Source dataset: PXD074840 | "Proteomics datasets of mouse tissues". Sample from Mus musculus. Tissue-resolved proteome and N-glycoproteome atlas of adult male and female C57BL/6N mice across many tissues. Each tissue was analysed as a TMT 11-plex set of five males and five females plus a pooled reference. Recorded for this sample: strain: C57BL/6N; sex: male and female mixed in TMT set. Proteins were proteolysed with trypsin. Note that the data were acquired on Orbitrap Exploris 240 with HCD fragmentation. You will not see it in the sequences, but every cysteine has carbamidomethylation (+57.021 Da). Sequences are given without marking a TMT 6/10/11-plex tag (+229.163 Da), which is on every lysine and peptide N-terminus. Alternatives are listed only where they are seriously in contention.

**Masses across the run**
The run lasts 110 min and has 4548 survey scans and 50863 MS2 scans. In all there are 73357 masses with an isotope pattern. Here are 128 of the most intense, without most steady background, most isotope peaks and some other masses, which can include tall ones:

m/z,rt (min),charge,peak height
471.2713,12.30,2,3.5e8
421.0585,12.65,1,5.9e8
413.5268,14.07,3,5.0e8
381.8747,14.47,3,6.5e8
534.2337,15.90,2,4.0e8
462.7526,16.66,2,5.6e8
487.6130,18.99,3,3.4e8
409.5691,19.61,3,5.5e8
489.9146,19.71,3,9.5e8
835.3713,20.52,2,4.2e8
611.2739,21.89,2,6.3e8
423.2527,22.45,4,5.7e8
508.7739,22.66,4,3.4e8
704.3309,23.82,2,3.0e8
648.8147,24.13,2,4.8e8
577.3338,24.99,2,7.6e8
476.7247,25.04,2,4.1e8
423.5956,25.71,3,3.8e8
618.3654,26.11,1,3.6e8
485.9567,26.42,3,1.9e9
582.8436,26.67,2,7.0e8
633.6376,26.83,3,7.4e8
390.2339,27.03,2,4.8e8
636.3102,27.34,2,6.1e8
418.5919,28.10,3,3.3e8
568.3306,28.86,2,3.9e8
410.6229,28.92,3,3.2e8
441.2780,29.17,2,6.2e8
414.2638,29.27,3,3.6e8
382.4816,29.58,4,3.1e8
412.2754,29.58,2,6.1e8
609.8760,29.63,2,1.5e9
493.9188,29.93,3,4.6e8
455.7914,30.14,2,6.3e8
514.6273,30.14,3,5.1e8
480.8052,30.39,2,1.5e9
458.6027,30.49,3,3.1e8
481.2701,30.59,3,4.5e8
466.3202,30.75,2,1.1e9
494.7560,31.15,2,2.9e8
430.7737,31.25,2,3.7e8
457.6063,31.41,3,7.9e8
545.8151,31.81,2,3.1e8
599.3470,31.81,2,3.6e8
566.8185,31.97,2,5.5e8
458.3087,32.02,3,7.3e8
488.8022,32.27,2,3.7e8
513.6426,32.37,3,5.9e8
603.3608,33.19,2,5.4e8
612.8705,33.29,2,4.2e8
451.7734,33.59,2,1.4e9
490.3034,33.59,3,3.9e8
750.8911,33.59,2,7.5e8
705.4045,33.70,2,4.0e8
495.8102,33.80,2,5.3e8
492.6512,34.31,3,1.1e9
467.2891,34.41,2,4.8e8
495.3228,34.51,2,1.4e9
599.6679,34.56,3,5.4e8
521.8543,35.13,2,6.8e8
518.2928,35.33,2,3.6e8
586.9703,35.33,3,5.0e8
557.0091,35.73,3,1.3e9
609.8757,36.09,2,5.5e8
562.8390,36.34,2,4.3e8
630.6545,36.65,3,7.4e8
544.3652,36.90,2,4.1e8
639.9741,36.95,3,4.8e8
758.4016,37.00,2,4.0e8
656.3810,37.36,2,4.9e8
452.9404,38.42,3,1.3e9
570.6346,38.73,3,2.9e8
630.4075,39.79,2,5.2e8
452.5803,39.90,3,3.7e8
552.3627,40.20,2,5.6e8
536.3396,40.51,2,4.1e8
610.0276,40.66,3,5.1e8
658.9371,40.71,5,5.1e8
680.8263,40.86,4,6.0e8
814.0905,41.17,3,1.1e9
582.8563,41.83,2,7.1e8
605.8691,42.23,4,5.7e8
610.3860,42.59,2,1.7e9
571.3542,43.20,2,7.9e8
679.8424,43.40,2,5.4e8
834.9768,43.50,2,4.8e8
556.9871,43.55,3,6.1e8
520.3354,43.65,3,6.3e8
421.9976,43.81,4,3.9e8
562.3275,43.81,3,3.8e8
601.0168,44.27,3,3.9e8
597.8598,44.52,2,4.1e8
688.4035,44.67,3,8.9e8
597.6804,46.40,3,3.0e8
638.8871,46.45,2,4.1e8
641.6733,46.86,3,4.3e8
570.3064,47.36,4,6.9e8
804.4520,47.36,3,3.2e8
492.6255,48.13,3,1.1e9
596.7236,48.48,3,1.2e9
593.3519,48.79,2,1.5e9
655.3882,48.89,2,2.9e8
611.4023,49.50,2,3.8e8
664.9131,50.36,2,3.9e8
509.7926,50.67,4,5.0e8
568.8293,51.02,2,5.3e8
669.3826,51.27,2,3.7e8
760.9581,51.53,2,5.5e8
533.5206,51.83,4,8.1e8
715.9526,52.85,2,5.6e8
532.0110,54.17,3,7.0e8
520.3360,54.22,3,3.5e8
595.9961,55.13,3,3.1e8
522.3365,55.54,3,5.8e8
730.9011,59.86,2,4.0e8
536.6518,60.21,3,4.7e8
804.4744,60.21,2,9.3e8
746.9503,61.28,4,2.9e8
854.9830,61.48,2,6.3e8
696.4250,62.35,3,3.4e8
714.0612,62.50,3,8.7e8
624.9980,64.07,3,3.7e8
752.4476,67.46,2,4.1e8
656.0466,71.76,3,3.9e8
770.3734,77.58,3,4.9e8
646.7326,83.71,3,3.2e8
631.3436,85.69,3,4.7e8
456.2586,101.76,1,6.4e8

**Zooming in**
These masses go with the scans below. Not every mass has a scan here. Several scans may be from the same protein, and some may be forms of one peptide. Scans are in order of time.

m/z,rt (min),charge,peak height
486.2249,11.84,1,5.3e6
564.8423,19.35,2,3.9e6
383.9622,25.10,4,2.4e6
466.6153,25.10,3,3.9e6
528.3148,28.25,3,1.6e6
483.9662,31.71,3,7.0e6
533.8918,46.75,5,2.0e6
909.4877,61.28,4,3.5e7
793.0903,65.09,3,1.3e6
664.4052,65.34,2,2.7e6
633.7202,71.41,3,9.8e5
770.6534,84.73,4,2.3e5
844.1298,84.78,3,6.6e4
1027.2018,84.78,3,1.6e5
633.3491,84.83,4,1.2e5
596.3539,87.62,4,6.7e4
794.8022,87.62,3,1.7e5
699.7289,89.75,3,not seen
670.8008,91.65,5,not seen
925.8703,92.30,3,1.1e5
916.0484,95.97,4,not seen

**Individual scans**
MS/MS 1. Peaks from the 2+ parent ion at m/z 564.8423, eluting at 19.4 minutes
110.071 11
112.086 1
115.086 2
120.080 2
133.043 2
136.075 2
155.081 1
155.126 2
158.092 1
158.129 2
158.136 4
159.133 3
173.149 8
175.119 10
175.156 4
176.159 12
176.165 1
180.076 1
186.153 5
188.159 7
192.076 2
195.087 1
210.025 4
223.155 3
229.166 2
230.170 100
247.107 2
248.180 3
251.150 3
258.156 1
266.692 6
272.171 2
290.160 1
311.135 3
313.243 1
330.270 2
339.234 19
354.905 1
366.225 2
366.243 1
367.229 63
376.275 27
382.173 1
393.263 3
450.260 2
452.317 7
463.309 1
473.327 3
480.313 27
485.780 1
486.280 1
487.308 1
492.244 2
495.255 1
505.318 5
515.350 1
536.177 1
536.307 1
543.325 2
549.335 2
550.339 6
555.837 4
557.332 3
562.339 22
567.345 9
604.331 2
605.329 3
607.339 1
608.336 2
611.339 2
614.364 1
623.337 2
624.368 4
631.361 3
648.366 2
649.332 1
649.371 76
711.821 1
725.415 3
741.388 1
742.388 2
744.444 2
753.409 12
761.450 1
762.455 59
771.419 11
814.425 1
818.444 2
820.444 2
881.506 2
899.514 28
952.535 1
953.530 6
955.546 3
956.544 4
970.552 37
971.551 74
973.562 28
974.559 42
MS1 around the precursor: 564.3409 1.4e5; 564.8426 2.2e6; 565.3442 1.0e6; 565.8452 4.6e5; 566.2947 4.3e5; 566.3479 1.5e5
Peak annotations: none made
Ranking: not identified

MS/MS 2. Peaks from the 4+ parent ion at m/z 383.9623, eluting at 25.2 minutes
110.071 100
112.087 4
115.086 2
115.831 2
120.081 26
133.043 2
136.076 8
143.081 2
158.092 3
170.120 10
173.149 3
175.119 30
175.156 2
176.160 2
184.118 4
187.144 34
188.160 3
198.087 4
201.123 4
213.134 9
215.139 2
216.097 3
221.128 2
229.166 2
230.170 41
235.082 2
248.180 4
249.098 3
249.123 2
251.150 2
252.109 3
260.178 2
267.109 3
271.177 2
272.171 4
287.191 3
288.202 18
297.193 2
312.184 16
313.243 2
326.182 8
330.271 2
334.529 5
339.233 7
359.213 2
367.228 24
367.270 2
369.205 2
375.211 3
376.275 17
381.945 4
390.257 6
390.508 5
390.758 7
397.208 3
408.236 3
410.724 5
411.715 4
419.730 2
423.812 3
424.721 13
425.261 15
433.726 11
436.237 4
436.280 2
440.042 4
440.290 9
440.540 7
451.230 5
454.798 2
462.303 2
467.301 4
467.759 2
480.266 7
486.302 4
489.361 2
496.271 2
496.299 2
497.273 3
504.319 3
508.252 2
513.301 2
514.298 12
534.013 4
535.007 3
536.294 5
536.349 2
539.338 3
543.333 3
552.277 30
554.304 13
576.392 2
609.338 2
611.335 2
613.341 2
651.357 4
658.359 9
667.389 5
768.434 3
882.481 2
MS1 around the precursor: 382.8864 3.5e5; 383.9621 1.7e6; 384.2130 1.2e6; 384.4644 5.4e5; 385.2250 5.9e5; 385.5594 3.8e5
Peak annotations: {"y1 +R": 175.119, "y2 +L": 288.202, "y3 +H": 425.261, "y3++": 213.134, "y4 +E": 554.304, "y5 +L": 667.389, "y6 +T": 768.434, "y7 +N": 882.481, "b1 +H": 367.228, "b1++": 184.118, "b2 +F": 514.298, "b3 +H": 651.357, "b3++": 326.182, "b5++ +NT": 433.726, "y1-NH3": 158.092, "y2-NH3": 271.177, "y3-NH3": 408.236, "y4-H2O": 536.294, "b5-H2O++": 424.721, "a1": 339.233, "a2": 486.302, "TL-CO internal": 187.144, "NT-H2O internal": 198.087, "TL internal": 215.139, "NT internal": 216.097, "EH-H2O internal": 249.098, "HL internal": 251.150, "HN internal": 252.109, "EH internal": 267.109, "Imm-H": 110.071, "Imm-R-NH3": 112.087, "Imm-F": 120.081, "cleaved tag": 230.170}
Ranking:
#1 HFHNTLEHLR (99%)
Source protein: Vacuolar protein sorting-associated protein 35 (Vps35, Q9EQH3)

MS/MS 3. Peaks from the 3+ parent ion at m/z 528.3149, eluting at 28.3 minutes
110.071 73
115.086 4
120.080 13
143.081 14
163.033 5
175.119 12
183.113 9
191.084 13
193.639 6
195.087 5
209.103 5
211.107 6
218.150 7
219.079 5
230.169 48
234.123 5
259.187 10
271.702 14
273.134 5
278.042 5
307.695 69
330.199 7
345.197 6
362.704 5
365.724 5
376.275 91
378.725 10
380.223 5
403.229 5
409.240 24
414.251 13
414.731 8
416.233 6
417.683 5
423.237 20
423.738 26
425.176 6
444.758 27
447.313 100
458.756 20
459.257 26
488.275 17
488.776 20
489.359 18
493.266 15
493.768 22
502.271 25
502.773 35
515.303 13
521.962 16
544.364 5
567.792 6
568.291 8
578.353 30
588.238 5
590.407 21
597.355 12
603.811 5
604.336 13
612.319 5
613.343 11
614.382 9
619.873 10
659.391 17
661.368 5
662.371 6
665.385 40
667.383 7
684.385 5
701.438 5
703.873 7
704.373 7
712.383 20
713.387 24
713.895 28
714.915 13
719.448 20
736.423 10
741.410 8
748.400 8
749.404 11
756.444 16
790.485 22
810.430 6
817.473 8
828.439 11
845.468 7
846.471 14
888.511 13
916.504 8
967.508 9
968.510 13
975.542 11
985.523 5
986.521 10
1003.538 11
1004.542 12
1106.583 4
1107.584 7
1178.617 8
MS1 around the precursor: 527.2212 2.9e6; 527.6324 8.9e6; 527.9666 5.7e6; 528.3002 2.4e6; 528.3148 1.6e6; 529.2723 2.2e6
Peak annotations: {"y1 +K": 376.275, "y4 +PAD": 659.391, "y4++": 330.199, "y5 +P": 756.444, "y5++": 378.725, "y10++": 619.873, "b1 +D": 345.197, "b2 +A": 416.233, "b3 +V": 515.303, "b6++ +VGR": 414.251, "b10++": 604.336, "cleaved tag": 230.169}
Ranking:
#1 DAVVGRPPADK (90%)
Source protein: Atlastin-3 (Atl3, Q91YH5)
Likely also present: RLDSGSASMAK (3+, m/z 527.63): y2 447.313, y3 578.353, b3 614.382, y4 665.385, y5 736.423, b6 845.468, b7 916.504, y8 967.508, b8 1003.538

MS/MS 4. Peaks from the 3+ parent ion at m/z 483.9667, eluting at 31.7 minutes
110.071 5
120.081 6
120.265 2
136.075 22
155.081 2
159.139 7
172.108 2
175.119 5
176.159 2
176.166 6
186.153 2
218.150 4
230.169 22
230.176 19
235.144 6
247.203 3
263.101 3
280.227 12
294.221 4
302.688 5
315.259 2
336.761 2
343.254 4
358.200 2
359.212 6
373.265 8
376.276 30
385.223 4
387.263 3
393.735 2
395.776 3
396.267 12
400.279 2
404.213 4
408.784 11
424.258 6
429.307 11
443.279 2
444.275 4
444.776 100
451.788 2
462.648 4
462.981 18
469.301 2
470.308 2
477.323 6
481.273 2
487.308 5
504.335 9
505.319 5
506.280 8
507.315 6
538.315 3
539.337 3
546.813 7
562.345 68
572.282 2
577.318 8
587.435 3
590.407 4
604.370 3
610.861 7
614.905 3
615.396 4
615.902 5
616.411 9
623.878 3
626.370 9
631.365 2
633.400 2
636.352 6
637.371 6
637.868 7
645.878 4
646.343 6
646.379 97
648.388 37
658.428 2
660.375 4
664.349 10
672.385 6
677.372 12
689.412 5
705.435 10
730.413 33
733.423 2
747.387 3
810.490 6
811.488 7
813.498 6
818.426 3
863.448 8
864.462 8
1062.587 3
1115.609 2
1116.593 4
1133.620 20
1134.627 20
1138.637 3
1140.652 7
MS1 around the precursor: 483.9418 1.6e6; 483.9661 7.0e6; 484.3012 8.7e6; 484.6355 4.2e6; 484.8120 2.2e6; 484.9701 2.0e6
Peak annotations: none made
Ranking: no confident match

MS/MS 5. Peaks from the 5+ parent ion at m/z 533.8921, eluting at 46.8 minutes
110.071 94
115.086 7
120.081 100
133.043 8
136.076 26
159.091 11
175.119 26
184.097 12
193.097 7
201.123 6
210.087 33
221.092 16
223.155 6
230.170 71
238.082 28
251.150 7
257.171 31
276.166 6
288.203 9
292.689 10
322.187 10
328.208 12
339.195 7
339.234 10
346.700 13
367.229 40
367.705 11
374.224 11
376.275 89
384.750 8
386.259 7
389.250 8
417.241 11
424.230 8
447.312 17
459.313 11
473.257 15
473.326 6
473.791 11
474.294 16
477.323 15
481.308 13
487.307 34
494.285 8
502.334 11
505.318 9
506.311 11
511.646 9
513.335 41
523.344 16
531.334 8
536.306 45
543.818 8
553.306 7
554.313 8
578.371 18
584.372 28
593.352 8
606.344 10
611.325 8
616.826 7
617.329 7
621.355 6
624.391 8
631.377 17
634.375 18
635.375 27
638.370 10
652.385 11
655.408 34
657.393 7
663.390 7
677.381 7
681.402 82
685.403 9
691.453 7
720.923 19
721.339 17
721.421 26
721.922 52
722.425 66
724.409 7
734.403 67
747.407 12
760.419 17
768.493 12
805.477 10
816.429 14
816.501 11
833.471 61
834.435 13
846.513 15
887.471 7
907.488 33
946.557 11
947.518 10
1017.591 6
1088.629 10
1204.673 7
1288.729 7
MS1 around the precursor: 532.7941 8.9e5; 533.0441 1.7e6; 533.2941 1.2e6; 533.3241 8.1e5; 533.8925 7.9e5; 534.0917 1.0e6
Peak annotations: {"y1 +K": 376.275, "y2 +T": 477.323, "y3 +T": 578.371, "y4 +L": 691.453, "y9+++": 417.241, "b2 +GS": 374.224, "b3 +L": 487.307, "b4 +F": 634.375, "a3": 459.313, "Imm-H": 110.071, "Imm-F": 120.081, "Imm-C(cam)": 133.043, "cleaved tag": 230.170}
Ranking:
#1 GSLFACSVVHEGLHNHLTTK (90%)
Source protein: Ig-like domain-containing protein (Q9D8L4)

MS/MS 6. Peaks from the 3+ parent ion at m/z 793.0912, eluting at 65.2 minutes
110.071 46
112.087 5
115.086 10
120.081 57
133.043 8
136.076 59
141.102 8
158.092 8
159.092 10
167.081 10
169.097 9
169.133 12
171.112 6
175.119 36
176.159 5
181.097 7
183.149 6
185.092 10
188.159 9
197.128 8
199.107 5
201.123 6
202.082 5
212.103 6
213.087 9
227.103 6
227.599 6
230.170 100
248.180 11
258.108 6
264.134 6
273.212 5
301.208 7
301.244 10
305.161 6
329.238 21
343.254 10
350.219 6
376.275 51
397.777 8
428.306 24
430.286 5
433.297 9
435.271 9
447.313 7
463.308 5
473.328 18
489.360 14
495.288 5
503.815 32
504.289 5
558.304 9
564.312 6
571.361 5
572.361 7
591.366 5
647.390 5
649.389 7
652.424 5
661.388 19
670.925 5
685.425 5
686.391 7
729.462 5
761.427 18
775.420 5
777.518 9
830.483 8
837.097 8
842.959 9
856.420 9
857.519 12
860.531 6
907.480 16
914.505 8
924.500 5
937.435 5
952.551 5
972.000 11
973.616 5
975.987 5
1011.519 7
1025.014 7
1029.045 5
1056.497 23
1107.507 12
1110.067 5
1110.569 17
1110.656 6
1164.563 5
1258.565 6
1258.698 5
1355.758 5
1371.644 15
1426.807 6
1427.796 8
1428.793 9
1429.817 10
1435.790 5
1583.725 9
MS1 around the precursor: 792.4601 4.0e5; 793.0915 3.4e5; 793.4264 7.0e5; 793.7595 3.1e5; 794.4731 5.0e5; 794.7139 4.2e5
Peak annotations: {"y1 +R": 175.119, "y3 +LF": 435.271, "y4 +E": 564.312, "y6 +YE": 856.420, "y8 +AE": 1056.497, "y10 +SD": 1258.565, "y11 +L": 1371.644, "y13 +PD": 1583.725, "y17++": 1025.014, "b1 +V": 329.238, "b2 +V": 428.306, "b5++ +PIR": 397.777, "b7++ +PD": 503.815, "b10++ +LSD": 661.388, "b12++ +AE": 761.427, "b13++ +Y": 842.959, "b14++ +E": 907.480, "b15++ +E": 972.000, "y1-NH3": 158.092, "y2-NH3": 305.161, "b5-NH3": 777.518, "a1": 301.244, "Imm-R-NH3": 112.087, "Imm-F": 120.081, "Imm-Y": 136.076, "cleaved tag": 230.170}
Ranking:
#1 VVPIRPDLSDAEYEELFR (99%)
Source protein: Gamma-glutamyl hydrolase (Ggh, Q9Z0L8)

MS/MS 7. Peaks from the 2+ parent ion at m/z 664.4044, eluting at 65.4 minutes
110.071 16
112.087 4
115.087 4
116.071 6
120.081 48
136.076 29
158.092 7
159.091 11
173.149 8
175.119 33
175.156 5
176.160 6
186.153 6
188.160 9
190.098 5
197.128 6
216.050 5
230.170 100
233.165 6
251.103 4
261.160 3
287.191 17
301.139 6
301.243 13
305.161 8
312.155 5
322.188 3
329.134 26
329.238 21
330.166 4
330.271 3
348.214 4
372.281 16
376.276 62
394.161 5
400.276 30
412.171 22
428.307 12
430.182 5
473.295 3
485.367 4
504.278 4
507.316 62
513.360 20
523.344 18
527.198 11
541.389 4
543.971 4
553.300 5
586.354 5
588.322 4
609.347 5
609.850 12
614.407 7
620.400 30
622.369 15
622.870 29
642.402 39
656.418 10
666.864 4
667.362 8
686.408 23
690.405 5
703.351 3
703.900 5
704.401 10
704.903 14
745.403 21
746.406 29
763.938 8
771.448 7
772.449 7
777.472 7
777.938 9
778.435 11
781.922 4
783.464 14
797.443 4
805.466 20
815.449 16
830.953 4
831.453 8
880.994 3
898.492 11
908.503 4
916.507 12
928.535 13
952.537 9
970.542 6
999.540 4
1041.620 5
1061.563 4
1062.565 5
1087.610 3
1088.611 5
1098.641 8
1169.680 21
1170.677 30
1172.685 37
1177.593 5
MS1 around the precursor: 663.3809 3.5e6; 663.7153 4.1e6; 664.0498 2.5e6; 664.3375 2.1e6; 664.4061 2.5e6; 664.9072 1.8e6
Peak annotations: {"y1 +K": 376.276, "y2 +F": 523.344, "y3 +Y": 686.408, "y4 +E": 815.449, "y5 +L": 928.535, "y6 +L": 1041.620, "b1 +G": 287.191, "b2 +L": 400.276, "b3 +L": 513.360, "b4 +E": 642.402, "b5 +Y": 805.466, "b6 +F": 952.537, "y4-H2O": 797.443, "a2": 372.281, "a3": 485.367, "a4": 614.407, "a5": 777.472, "Imm-F": 120.081, "Imm-Y": 136.076, "cleaved tag": 230.170}
Ranking:
#1 GLLEYFK (99%)
Source protein: Atlastin-3 (Atl3, Q91YH5) (or a close relative)
Likely also present: VVLDDKDYFLFR (3+, m/z 663.38): y1 175.119, y2 322.188, b2 428.307, b3 541.389, b4 656.418, y5 745.403, b5 771.448

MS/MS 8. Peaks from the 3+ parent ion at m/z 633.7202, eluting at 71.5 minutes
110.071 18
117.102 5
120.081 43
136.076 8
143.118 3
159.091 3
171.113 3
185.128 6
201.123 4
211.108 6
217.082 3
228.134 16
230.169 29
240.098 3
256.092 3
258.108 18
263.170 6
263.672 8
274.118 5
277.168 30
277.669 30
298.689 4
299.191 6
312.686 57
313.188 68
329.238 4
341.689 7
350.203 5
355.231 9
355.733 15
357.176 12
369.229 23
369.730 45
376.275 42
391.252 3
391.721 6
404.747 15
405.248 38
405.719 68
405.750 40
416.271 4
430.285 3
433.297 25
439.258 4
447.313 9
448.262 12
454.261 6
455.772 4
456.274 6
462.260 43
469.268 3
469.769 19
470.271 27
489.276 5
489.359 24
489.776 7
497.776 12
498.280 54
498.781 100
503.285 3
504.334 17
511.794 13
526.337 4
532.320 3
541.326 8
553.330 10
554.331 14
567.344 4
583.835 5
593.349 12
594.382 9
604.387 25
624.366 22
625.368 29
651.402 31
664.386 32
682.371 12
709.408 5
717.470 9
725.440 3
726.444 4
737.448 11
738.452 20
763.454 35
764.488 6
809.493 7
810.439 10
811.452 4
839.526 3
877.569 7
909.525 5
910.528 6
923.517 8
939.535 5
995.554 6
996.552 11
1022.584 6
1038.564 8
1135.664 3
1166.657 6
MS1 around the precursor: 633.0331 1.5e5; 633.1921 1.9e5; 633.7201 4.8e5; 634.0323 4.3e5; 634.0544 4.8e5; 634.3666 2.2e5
Peak annotations: {"y1 +K": 376.275, "y2 +G": 433.297, "y3 +A": 504.334, "y4 +F": 651.402, "y5 +I": 764.488, "y6 +L": 877.569, "b2 +SH": 454.261, "b3 +I": 567.344, "b4 +D": 682.371, "b4++": 341.689, "b5++ +Q": 405.719, "b6 +L": 923.517, "b6++": 462.260, "b7 +V": 1022.584, "b7++": 511.794, "b8 +L": 1135.664, "y2-NH3": 416.271, "b7-NH3++": 503.285, "IDQ internal": 357.176, "Imm-H": 110.071, "Imm-F": 120.081, "cleaved tag": 230.169}
Ranking:
#1 SHIDQLVLIFAGK (99%)
Source protein: Ubiquilin-1 (Ubqln1, Q8R317)

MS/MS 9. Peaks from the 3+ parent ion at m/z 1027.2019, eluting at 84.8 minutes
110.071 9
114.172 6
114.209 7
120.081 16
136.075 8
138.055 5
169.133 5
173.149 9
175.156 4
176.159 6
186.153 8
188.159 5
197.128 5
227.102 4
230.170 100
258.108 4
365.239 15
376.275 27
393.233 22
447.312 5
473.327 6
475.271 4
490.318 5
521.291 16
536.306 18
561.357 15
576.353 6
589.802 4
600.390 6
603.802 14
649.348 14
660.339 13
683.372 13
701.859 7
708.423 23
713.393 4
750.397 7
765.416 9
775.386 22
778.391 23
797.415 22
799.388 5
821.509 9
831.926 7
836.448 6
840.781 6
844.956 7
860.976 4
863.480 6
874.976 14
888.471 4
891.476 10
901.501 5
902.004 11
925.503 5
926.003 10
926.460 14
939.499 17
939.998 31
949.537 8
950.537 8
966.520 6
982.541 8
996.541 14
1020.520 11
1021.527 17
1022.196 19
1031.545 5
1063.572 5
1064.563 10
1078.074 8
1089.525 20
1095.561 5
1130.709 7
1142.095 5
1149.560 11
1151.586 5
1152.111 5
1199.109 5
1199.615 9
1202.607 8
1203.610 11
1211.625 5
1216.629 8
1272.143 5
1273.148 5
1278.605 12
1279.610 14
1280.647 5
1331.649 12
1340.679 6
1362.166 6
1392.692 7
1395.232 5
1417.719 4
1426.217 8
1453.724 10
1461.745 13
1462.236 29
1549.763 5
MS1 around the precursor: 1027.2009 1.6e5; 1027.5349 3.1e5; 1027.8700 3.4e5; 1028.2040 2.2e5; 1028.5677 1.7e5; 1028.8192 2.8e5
Peak annotations: {"y1 +K": 376.275, "y2 +C": 536.306, "y3 +F": 683.372, "y4 +N": 797.415, "y5 +E": 926.460, "y6 +Y": 1089.525, "y7 +L": 1202.607, "y8 +E": 1331.649, "y9++ +K": 844.956, "y10++ +I": 901.501, "b1 +Y": 393.233, "b2 +Q": 521.291, "b3 +Q": 649.348, "b4 +E": 778.391, "b5 +L": 891.476, "b6 +E": 1020.520, "b7 +E": 1149.560, "b8 +E": 1278.605, "b10++ +IK": 874.976, "b11++ +E": 939.499, "b14++ +LYE": 1142.095, "b15++ +N": 1199.109, "y9-NH3++": 836.448, "a1": 365.239, "a4": 750.397, "a5": 863.480, "parent-NH3+++": 1021.527, "EIK internal": 600.390, "Imm-F": 120.081, "Imm-Y": 136.075, "cleaved tag": 230.170, "b11++ 13C": 939.998, "b15++ 13C": 1199.615, "y7 13C": 1203.610, "b8 13C": 1279.610}
Ranking:
#1 YQQELEEEIKELYENFCK (99%)
Source protein: Atlastin-3 (Atl3, Q91YH5)

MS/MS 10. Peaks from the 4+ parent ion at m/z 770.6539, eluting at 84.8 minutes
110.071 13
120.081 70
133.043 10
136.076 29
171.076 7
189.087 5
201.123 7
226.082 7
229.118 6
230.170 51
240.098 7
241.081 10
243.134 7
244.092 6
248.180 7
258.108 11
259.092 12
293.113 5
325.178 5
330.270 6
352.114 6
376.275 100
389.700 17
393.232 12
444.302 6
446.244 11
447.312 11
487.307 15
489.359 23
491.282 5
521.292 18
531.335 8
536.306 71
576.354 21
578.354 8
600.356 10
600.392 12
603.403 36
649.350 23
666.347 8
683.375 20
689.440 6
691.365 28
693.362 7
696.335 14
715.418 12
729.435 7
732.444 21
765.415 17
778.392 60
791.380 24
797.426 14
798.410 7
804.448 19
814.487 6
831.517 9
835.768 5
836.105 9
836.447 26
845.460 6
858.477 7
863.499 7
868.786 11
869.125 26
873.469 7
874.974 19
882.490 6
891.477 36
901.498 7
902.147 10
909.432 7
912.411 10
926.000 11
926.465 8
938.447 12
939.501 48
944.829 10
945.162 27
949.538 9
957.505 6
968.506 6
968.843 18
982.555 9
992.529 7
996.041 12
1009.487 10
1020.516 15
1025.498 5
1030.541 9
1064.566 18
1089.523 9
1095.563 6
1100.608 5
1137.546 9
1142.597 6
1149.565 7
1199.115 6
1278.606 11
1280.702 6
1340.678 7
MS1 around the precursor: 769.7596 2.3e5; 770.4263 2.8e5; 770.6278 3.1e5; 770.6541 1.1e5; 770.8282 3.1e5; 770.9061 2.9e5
Same neutral mass as scan 9, in a different charge state and at about the same time. Recurring here: scan 9's b11++, b15++, y1, y2, y3, y5, y6 and y10++.
Peak annotations: {"y1 +K": 376.275, "y2 +C": 536.306, "y3 +F": 683.375, "y5 +EN": 926.465, "y6 +Y": 1089.523, "y10++": 901.498, "y12++ +EE": 1030.541, "b1 +Y": 393.232, "b2 +Q": 521.292, "b3 +Q": 649.350, "b4 +E": 778.392, "b5 +L": 891.477, "b6 +E": 1020.516, "b7 +E": 1149.565, "b8 +E": 1278.606, "b10++ +IK": 874.974, "b11++ +E": 939.501, "b12++ +L": 996.041, "b15++ +YEN": 1199.115, "y3-NH3": 666.347, "y5-NH3": 909.432, "y9-NH3++": 836.447, "y11-NH3++": 957.505, "y14-H2O++": 1142.597, "b5-H2O": 873.469, "a6": 992.529, "EN-H2O internal": 226.082, "QE-H2O internal": 240.098, "EE-H2O internal": 241.081, "EL internal": 243.134, "EN internal": 244.092, "QE internal": 258.108, "EE internal": 259.092, "YE internal": 293.113, "KE internal": 487.307, "EIK internal": 600.392, "EEIK internal": 729.435, "Imm-F": 120.081, "Imm-C(cam)": 133.043, "Imm-Y": 136.076, "cleaved tag": 230.170}
Ranking:
#1 YQQELEEEIKELYENFCK (99%)
Source protein: Atlastin-3 (Atl3, Q91YH5)
Likely also present: TVMDDFAQFLDTCCK (3+, m/z 770.37): y3 696.335, b5 791.380, y5 912.411, b6 938.447, b7 1009.487, y6 1025.498, b8 1137.546

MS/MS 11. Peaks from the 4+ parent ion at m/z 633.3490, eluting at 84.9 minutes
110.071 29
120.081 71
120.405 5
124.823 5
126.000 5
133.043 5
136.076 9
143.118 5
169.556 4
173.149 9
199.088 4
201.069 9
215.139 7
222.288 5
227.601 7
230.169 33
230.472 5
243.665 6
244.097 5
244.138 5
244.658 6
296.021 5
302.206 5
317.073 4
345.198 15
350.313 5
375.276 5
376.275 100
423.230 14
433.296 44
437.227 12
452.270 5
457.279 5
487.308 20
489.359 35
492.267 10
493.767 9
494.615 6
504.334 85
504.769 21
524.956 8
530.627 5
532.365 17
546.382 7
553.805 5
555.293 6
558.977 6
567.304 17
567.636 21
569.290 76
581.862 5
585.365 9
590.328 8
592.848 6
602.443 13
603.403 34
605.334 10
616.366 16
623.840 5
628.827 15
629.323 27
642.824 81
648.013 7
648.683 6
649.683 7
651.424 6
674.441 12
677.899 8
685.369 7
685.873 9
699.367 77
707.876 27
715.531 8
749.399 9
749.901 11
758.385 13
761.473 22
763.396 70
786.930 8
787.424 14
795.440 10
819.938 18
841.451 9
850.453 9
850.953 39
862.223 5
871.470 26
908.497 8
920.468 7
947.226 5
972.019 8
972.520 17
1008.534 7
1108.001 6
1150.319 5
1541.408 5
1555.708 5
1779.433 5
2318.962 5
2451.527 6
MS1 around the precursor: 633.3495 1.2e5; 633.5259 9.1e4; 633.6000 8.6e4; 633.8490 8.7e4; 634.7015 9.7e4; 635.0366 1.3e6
Peak annotations: {"y1 +K": 376.275, "y2 +Q": 504.334, "y3 +V": 603.403, "y3++": 302.206, "y4 +A": 674.441, "y5 +S": 761.473, "b1 +N(+0.98)": 345.198, "b5": 758.385, "b6 +L": 871.470, "b7 +H": 1008.534, "b7++": 504.769, "b8++ +E": 569.290, "b9++ +F": 642.824, "b10++ +L": 699.367, "b11++ +Q": 763.396, "b12++ +L": 819.938, "y2-NH3": 487.308, "b14-NH3++": 920.468, "Imm-H": 110.071, "Imm-F": 120.081, "cleaved tag": 230.169}
Ranking:
#1 N(+0.98)GQVELHEFLQLMSAVQK (99%)
Source protein: Glycerol-3-phosphate dehydrogenase, mitochondrial (Gpd2, Q64521)

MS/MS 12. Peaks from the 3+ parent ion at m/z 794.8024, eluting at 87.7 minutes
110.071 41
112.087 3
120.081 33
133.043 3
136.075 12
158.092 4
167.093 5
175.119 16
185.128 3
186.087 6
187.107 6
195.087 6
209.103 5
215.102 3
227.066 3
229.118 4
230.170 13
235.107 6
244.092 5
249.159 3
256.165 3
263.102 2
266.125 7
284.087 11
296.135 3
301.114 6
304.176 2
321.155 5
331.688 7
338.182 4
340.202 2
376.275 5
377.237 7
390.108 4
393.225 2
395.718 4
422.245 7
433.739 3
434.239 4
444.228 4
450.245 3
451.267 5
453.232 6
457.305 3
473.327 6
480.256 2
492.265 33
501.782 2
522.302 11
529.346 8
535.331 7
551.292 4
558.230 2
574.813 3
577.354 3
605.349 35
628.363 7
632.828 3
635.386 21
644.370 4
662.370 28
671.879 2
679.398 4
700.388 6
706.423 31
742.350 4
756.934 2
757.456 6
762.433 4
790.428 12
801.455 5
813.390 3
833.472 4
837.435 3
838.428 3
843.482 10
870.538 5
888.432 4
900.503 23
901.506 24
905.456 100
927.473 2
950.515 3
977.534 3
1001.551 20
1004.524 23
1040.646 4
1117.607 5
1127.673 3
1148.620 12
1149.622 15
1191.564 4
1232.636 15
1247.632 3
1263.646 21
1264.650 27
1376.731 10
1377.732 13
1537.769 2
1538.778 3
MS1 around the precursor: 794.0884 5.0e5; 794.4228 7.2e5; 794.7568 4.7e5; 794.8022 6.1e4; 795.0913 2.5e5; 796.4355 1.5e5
Peak annotations: {"y1 +R": 175.119, "y5": 529.346, "y6 +D": 644.370, "y7 +L": 757.456, "y8 +L": 870.538, "y10 +GL": 1040.646, "y11 +S": 1127.673, "b7++": 535.331, "b9++ +AD": 628.363, "b10++ +S": 671.879, "b11++ +G": 700.388, "b12++ +L": 756.934, "y1-NH3": 158.092, "Imm-R-NH3": 112.087, "cleaved tag": 230.170}
Ranking:
#1 RLVETLQADSGLLLDALVAR (90%)
Source protein: Nucleolar protein 3 (Nol3, Q9D1X0)
Likely also present: FDLGQDVIDFTGHALALYR (3+, m/z 794.09): y2 338.182, y3 451.267, b2 492.265, y4 522.302, b3 605.349, y5 635.386, b4 662.370, y6 706.423, b5 790.428, y7 843.482, y8 900.503, b6 905.456, y9 1001.551, b7 1004.524, b8 1117.607, y10 1148.620, b9 1232.636, y11 1263.646, y12 1376.731, b12 1537.769

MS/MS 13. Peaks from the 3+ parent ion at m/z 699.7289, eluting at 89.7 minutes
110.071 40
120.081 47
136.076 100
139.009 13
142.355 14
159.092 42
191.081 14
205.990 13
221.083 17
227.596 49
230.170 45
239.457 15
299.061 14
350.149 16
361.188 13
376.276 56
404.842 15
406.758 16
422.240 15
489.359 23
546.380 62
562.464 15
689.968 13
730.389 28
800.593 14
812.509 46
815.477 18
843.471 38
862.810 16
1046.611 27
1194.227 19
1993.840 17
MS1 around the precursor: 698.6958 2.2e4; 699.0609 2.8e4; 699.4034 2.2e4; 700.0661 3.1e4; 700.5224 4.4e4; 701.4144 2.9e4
Peak annotations: {"y1 +K": 376.276, "y2 +I": 489.359, "y3 +G": 546.380, "b3 +WWQ": 730.389, "b4 +L": 843.471, "a4": 815.477, "Imm-Y": 136.076, "Imm-W": 159.092, "cleaved tag": 230.170}
Ranking:
#1 WWQLPYYWVGIK (90%)
Source protein: Glycerol-3-phosphate dehydrogenase, mitochondrial (Gpd2, Q64521)

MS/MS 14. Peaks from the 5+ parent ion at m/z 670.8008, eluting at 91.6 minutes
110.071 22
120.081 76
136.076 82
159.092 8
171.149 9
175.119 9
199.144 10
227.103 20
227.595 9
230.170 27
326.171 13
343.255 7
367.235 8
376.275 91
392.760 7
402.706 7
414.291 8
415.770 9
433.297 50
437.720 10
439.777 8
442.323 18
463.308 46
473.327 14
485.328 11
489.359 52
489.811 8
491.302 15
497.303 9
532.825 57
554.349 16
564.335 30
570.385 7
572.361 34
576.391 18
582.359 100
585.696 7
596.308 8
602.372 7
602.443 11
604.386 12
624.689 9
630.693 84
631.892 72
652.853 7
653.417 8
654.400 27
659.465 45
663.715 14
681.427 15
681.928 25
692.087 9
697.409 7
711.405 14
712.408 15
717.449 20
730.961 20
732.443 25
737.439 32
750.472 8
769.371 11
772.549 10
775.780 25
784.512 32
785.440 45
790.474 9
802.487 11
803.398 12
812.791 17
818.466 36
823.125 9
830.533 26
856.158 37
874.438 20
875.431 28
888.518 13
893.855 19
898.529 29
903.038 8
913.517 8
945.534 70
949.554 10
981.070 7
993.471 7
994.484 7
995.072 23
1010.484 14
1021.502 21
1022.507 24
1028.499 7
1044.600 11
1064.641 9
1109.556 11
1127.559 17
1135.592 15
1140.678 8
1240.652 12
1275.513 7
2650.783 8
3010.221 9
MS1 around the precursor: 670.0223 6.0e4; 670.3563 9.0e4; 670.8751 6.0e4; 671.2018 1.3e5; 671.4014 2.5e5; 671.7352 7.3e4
Peak annotations: {"y1 +K": 376.275, "y6++": 439.777, "y8 +SV": 1064.641, "y8++": 532.825, "y9++ +V": 582.359, "y10++ +V": 631.892, "y11++ +V": 681.427, "y12++ +V": 730.961, "y18+++": 737.439, "y19+++ +D": 775.780, "y20+++ +Q": 818.466, "y21+++ +L": 856.158, "y22+++ +L": 893.855, "b2 +AL": 414.291, "b3 +A": 485.328, "b4 +S": 572.361, "b6 +VL": 784.512, "b9 +LQD": 1140.678, "b15++": 945.534, "b15+++": 630.693, "b16++ +V": 995.072, "b16+++": 663.715, "b17++ +V": 1044.600, "y4-NH3++": 367.235, "y5-NH3": 790.474, "b4-H2O": 554.349, "b5-H2O": 653.417, "VV-CO internal": 171.149, "VV internal": 199.144, "Imm-H": 110.071, "Imm-F": 120.081, "cleaved tag": 230.170, "y11++ 13C": 681.928}
Ranking:
#1 ALASVLLQDHIRDLDVVVVSVAGAFRK (99%)
Source protein: Atlastin-3 (Atl3, Q91YH5)
Likely also present: LVPDMIPEVVSEQVSSYLSK (4+, m/z 670.37): b2 442.323, y2 463.308, y3 576.391, b4 654.400, b5 785.440, b6 898.529, y6 913.517

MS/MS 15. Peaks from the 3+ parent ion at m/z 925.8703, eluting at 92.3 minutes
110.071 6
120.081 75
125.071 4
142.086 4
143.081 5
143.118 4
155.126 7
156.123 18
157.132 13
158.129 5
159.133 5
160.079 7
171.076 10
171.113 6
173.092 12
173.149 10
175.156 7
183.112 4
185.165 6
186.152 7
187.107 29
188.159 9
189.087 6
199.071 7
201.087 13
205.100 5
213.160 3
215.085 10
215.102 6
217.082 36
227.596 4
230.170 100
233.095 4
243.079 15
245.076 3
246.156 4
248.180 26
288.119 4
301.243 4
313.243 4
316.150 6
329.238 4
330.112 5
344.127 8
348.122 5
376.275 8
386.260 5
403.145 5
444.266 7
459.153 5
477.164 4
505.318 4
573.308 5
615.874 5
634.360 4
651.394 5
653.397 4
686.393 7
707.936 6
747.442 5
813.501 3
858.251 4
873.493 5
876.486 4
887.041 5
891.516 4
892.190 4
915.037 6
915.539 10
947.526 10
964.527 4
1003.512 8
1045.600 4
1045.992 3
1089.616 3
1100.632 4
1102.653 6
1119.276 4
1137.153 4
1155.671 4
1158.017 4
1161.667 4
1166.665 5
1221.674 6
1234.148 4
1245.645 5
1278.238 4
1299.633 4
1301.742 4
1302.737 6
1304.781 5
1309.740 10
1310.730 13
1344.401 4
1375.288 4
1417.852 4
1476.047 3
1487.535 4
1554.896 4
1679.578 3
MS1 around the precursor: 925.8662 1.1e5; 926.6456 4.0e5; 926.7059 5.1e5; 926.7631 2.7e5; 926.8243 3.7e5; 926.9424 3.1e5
Peak annotations: {"y1 +K": 376.275, "y2 +E": 505.318, "y3 +E": 634.360, "y4 +I": 747.442, "y5 +E": 876.486, "y6 +A": 947.526, "y7 +K": 1304.781, "y8 +L": 1417.852, "y11++ +LEI": 887.041, "y14++ +TTD": 1045.600, "y16++ +EL": 1166.665, "b1 +V": 329.238, "b2 +D": 444.266, "b3 +E": 573.308, "b4 +L": 686.393, "b7 +TTD": 1003.512, "b9 +LE": 1245.645, "b12++ +ILK": 915.037, "a1": 301.243, "cleaved tag": 230.170, "b12++ 13C": 915.539}
Ranking:
#1 VDELTTDLEILKAEIEEK (90%)
Source protein: Dynactin subunit 1 (Dctn1, O08788)

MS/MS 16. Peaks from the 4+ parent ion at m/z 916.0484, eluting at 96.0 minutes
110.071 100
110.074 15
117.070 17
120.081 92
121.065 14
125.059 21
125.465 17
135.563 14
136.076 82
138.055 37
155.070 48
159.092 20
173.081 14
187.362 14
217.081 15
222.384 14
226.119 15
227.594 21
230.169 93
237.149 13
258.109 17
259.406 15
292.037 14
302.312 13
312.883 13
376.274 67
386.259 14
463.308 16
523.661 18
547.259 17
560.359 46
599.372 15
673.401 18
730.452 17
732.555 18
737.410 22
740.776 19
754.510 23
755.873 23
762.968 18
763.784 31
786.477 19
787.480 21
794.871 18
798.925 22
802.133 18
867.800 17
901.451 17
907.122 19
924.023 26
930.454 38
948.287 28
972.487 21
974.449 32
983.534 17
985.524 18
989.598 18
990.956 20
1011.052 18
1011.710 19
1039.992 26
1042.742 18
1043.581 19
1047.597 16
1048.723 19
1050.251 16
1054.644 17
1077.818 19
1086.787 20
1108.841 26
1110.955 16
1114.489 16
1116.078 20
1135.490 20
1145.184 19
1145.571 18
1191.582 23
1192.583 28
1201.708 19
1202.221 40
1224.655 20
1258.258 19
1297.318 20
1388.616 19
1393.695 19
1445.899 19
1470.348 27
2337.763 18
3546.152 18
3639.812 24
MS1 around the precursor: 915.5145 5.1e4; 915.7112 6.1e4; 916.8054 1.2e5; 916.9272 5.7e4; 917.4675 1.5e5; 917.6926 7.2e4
Peak annotations: {"y1 +K": 376.274, "y2 +S": 463.308, "y3 +P": 560.359, "y5 +LN": 787.480, "y12++": 786.477, "b14++": 1145.184, "b14+++": 763.784, "b15++ +L": 1201.708, "b16++ +I": 1258.258, "b7-H2O++": 599.372, "b8-NH3++": 673.401, "Imm-F": 120.081, "Imm-Y": 136.076, "cleaved tag": 230.169}
Ranking:
#1 LKDIASEFKEQLQALIPYVLNPSK (90%)
Source protein: Atlastin-3 (Atl3, Q91YH5)

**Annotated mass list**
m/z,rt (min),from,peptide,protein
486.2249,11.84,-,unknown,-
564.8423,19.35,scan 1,unknown,-
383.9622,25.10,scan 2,HFHNTLEHLR,Vps35
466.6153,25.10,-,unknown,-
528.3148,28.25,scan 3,DAVVGRPPADK,Atl3
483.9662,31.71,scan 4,unknown,-
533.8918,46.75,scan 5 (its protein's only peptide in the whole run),GSLFACSVVHEGLHNHLTTK,Ig-like domain-containing protein (Q9D8L4) (rests on one peptide)
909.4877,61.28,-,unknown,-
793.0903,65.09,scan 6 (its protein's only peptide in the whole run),VVPIRPDLSDAEYEELFR,Ggh (rests on one peptide)
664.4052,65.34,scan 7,GLLEYFK,Atl3 (or a close relative)
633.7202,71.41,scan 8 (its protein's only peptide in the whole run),SHIDQLVLIFAGK,Ubqln1 (rests on one peptide)
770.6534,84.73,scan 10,YQQELEEEIKELYENFCK,Atl3
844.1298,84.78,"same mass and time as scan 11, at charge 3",N(+0.98)GQVELHEFLQLMSAVQK,Gpd2
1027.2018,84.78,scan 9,YQQELEEEIKELYENFCK,Atl3
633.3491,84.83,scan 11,N(+0.98)GQVELHEFLQLMSAVQK,Gpd2
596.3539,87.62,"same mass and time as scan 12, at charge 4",RLVETLQADSGLLLDALVAR,Nol3
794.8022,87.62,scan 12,RLVETLQADSGLLLDALVAR,Nol3
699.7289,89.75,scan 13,WWQLPYYWVGIK,Gpd2
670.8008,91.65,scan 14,ALASVLLQDHIRDLDVVVVSVAGAFRK,Atl3
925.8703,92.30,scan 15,VDELTTDLEILKAEIEEK,Dctn1
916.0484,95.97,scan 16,LKDIASEFKEQLQALIPYVLNPSK,Atl3

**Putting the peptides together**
- Scans 3, 7, 9, 10, 14 and 16: 5 peptides of Atlastin-3 (Atl3, Q91YH5). These scans cover residues 45-71, 282-305, 320-326, 413-430 and 528-538 of its 541 residues. 1 of the peptides could also come from a close relative.
- Scans 11 and 13: 2 peptides of Glycerol-3-phosphate dehydrogenase, mitochondrial (Gpd2, Q64521). These scans cover residues 167-178 and 676-693 of its 727 residues.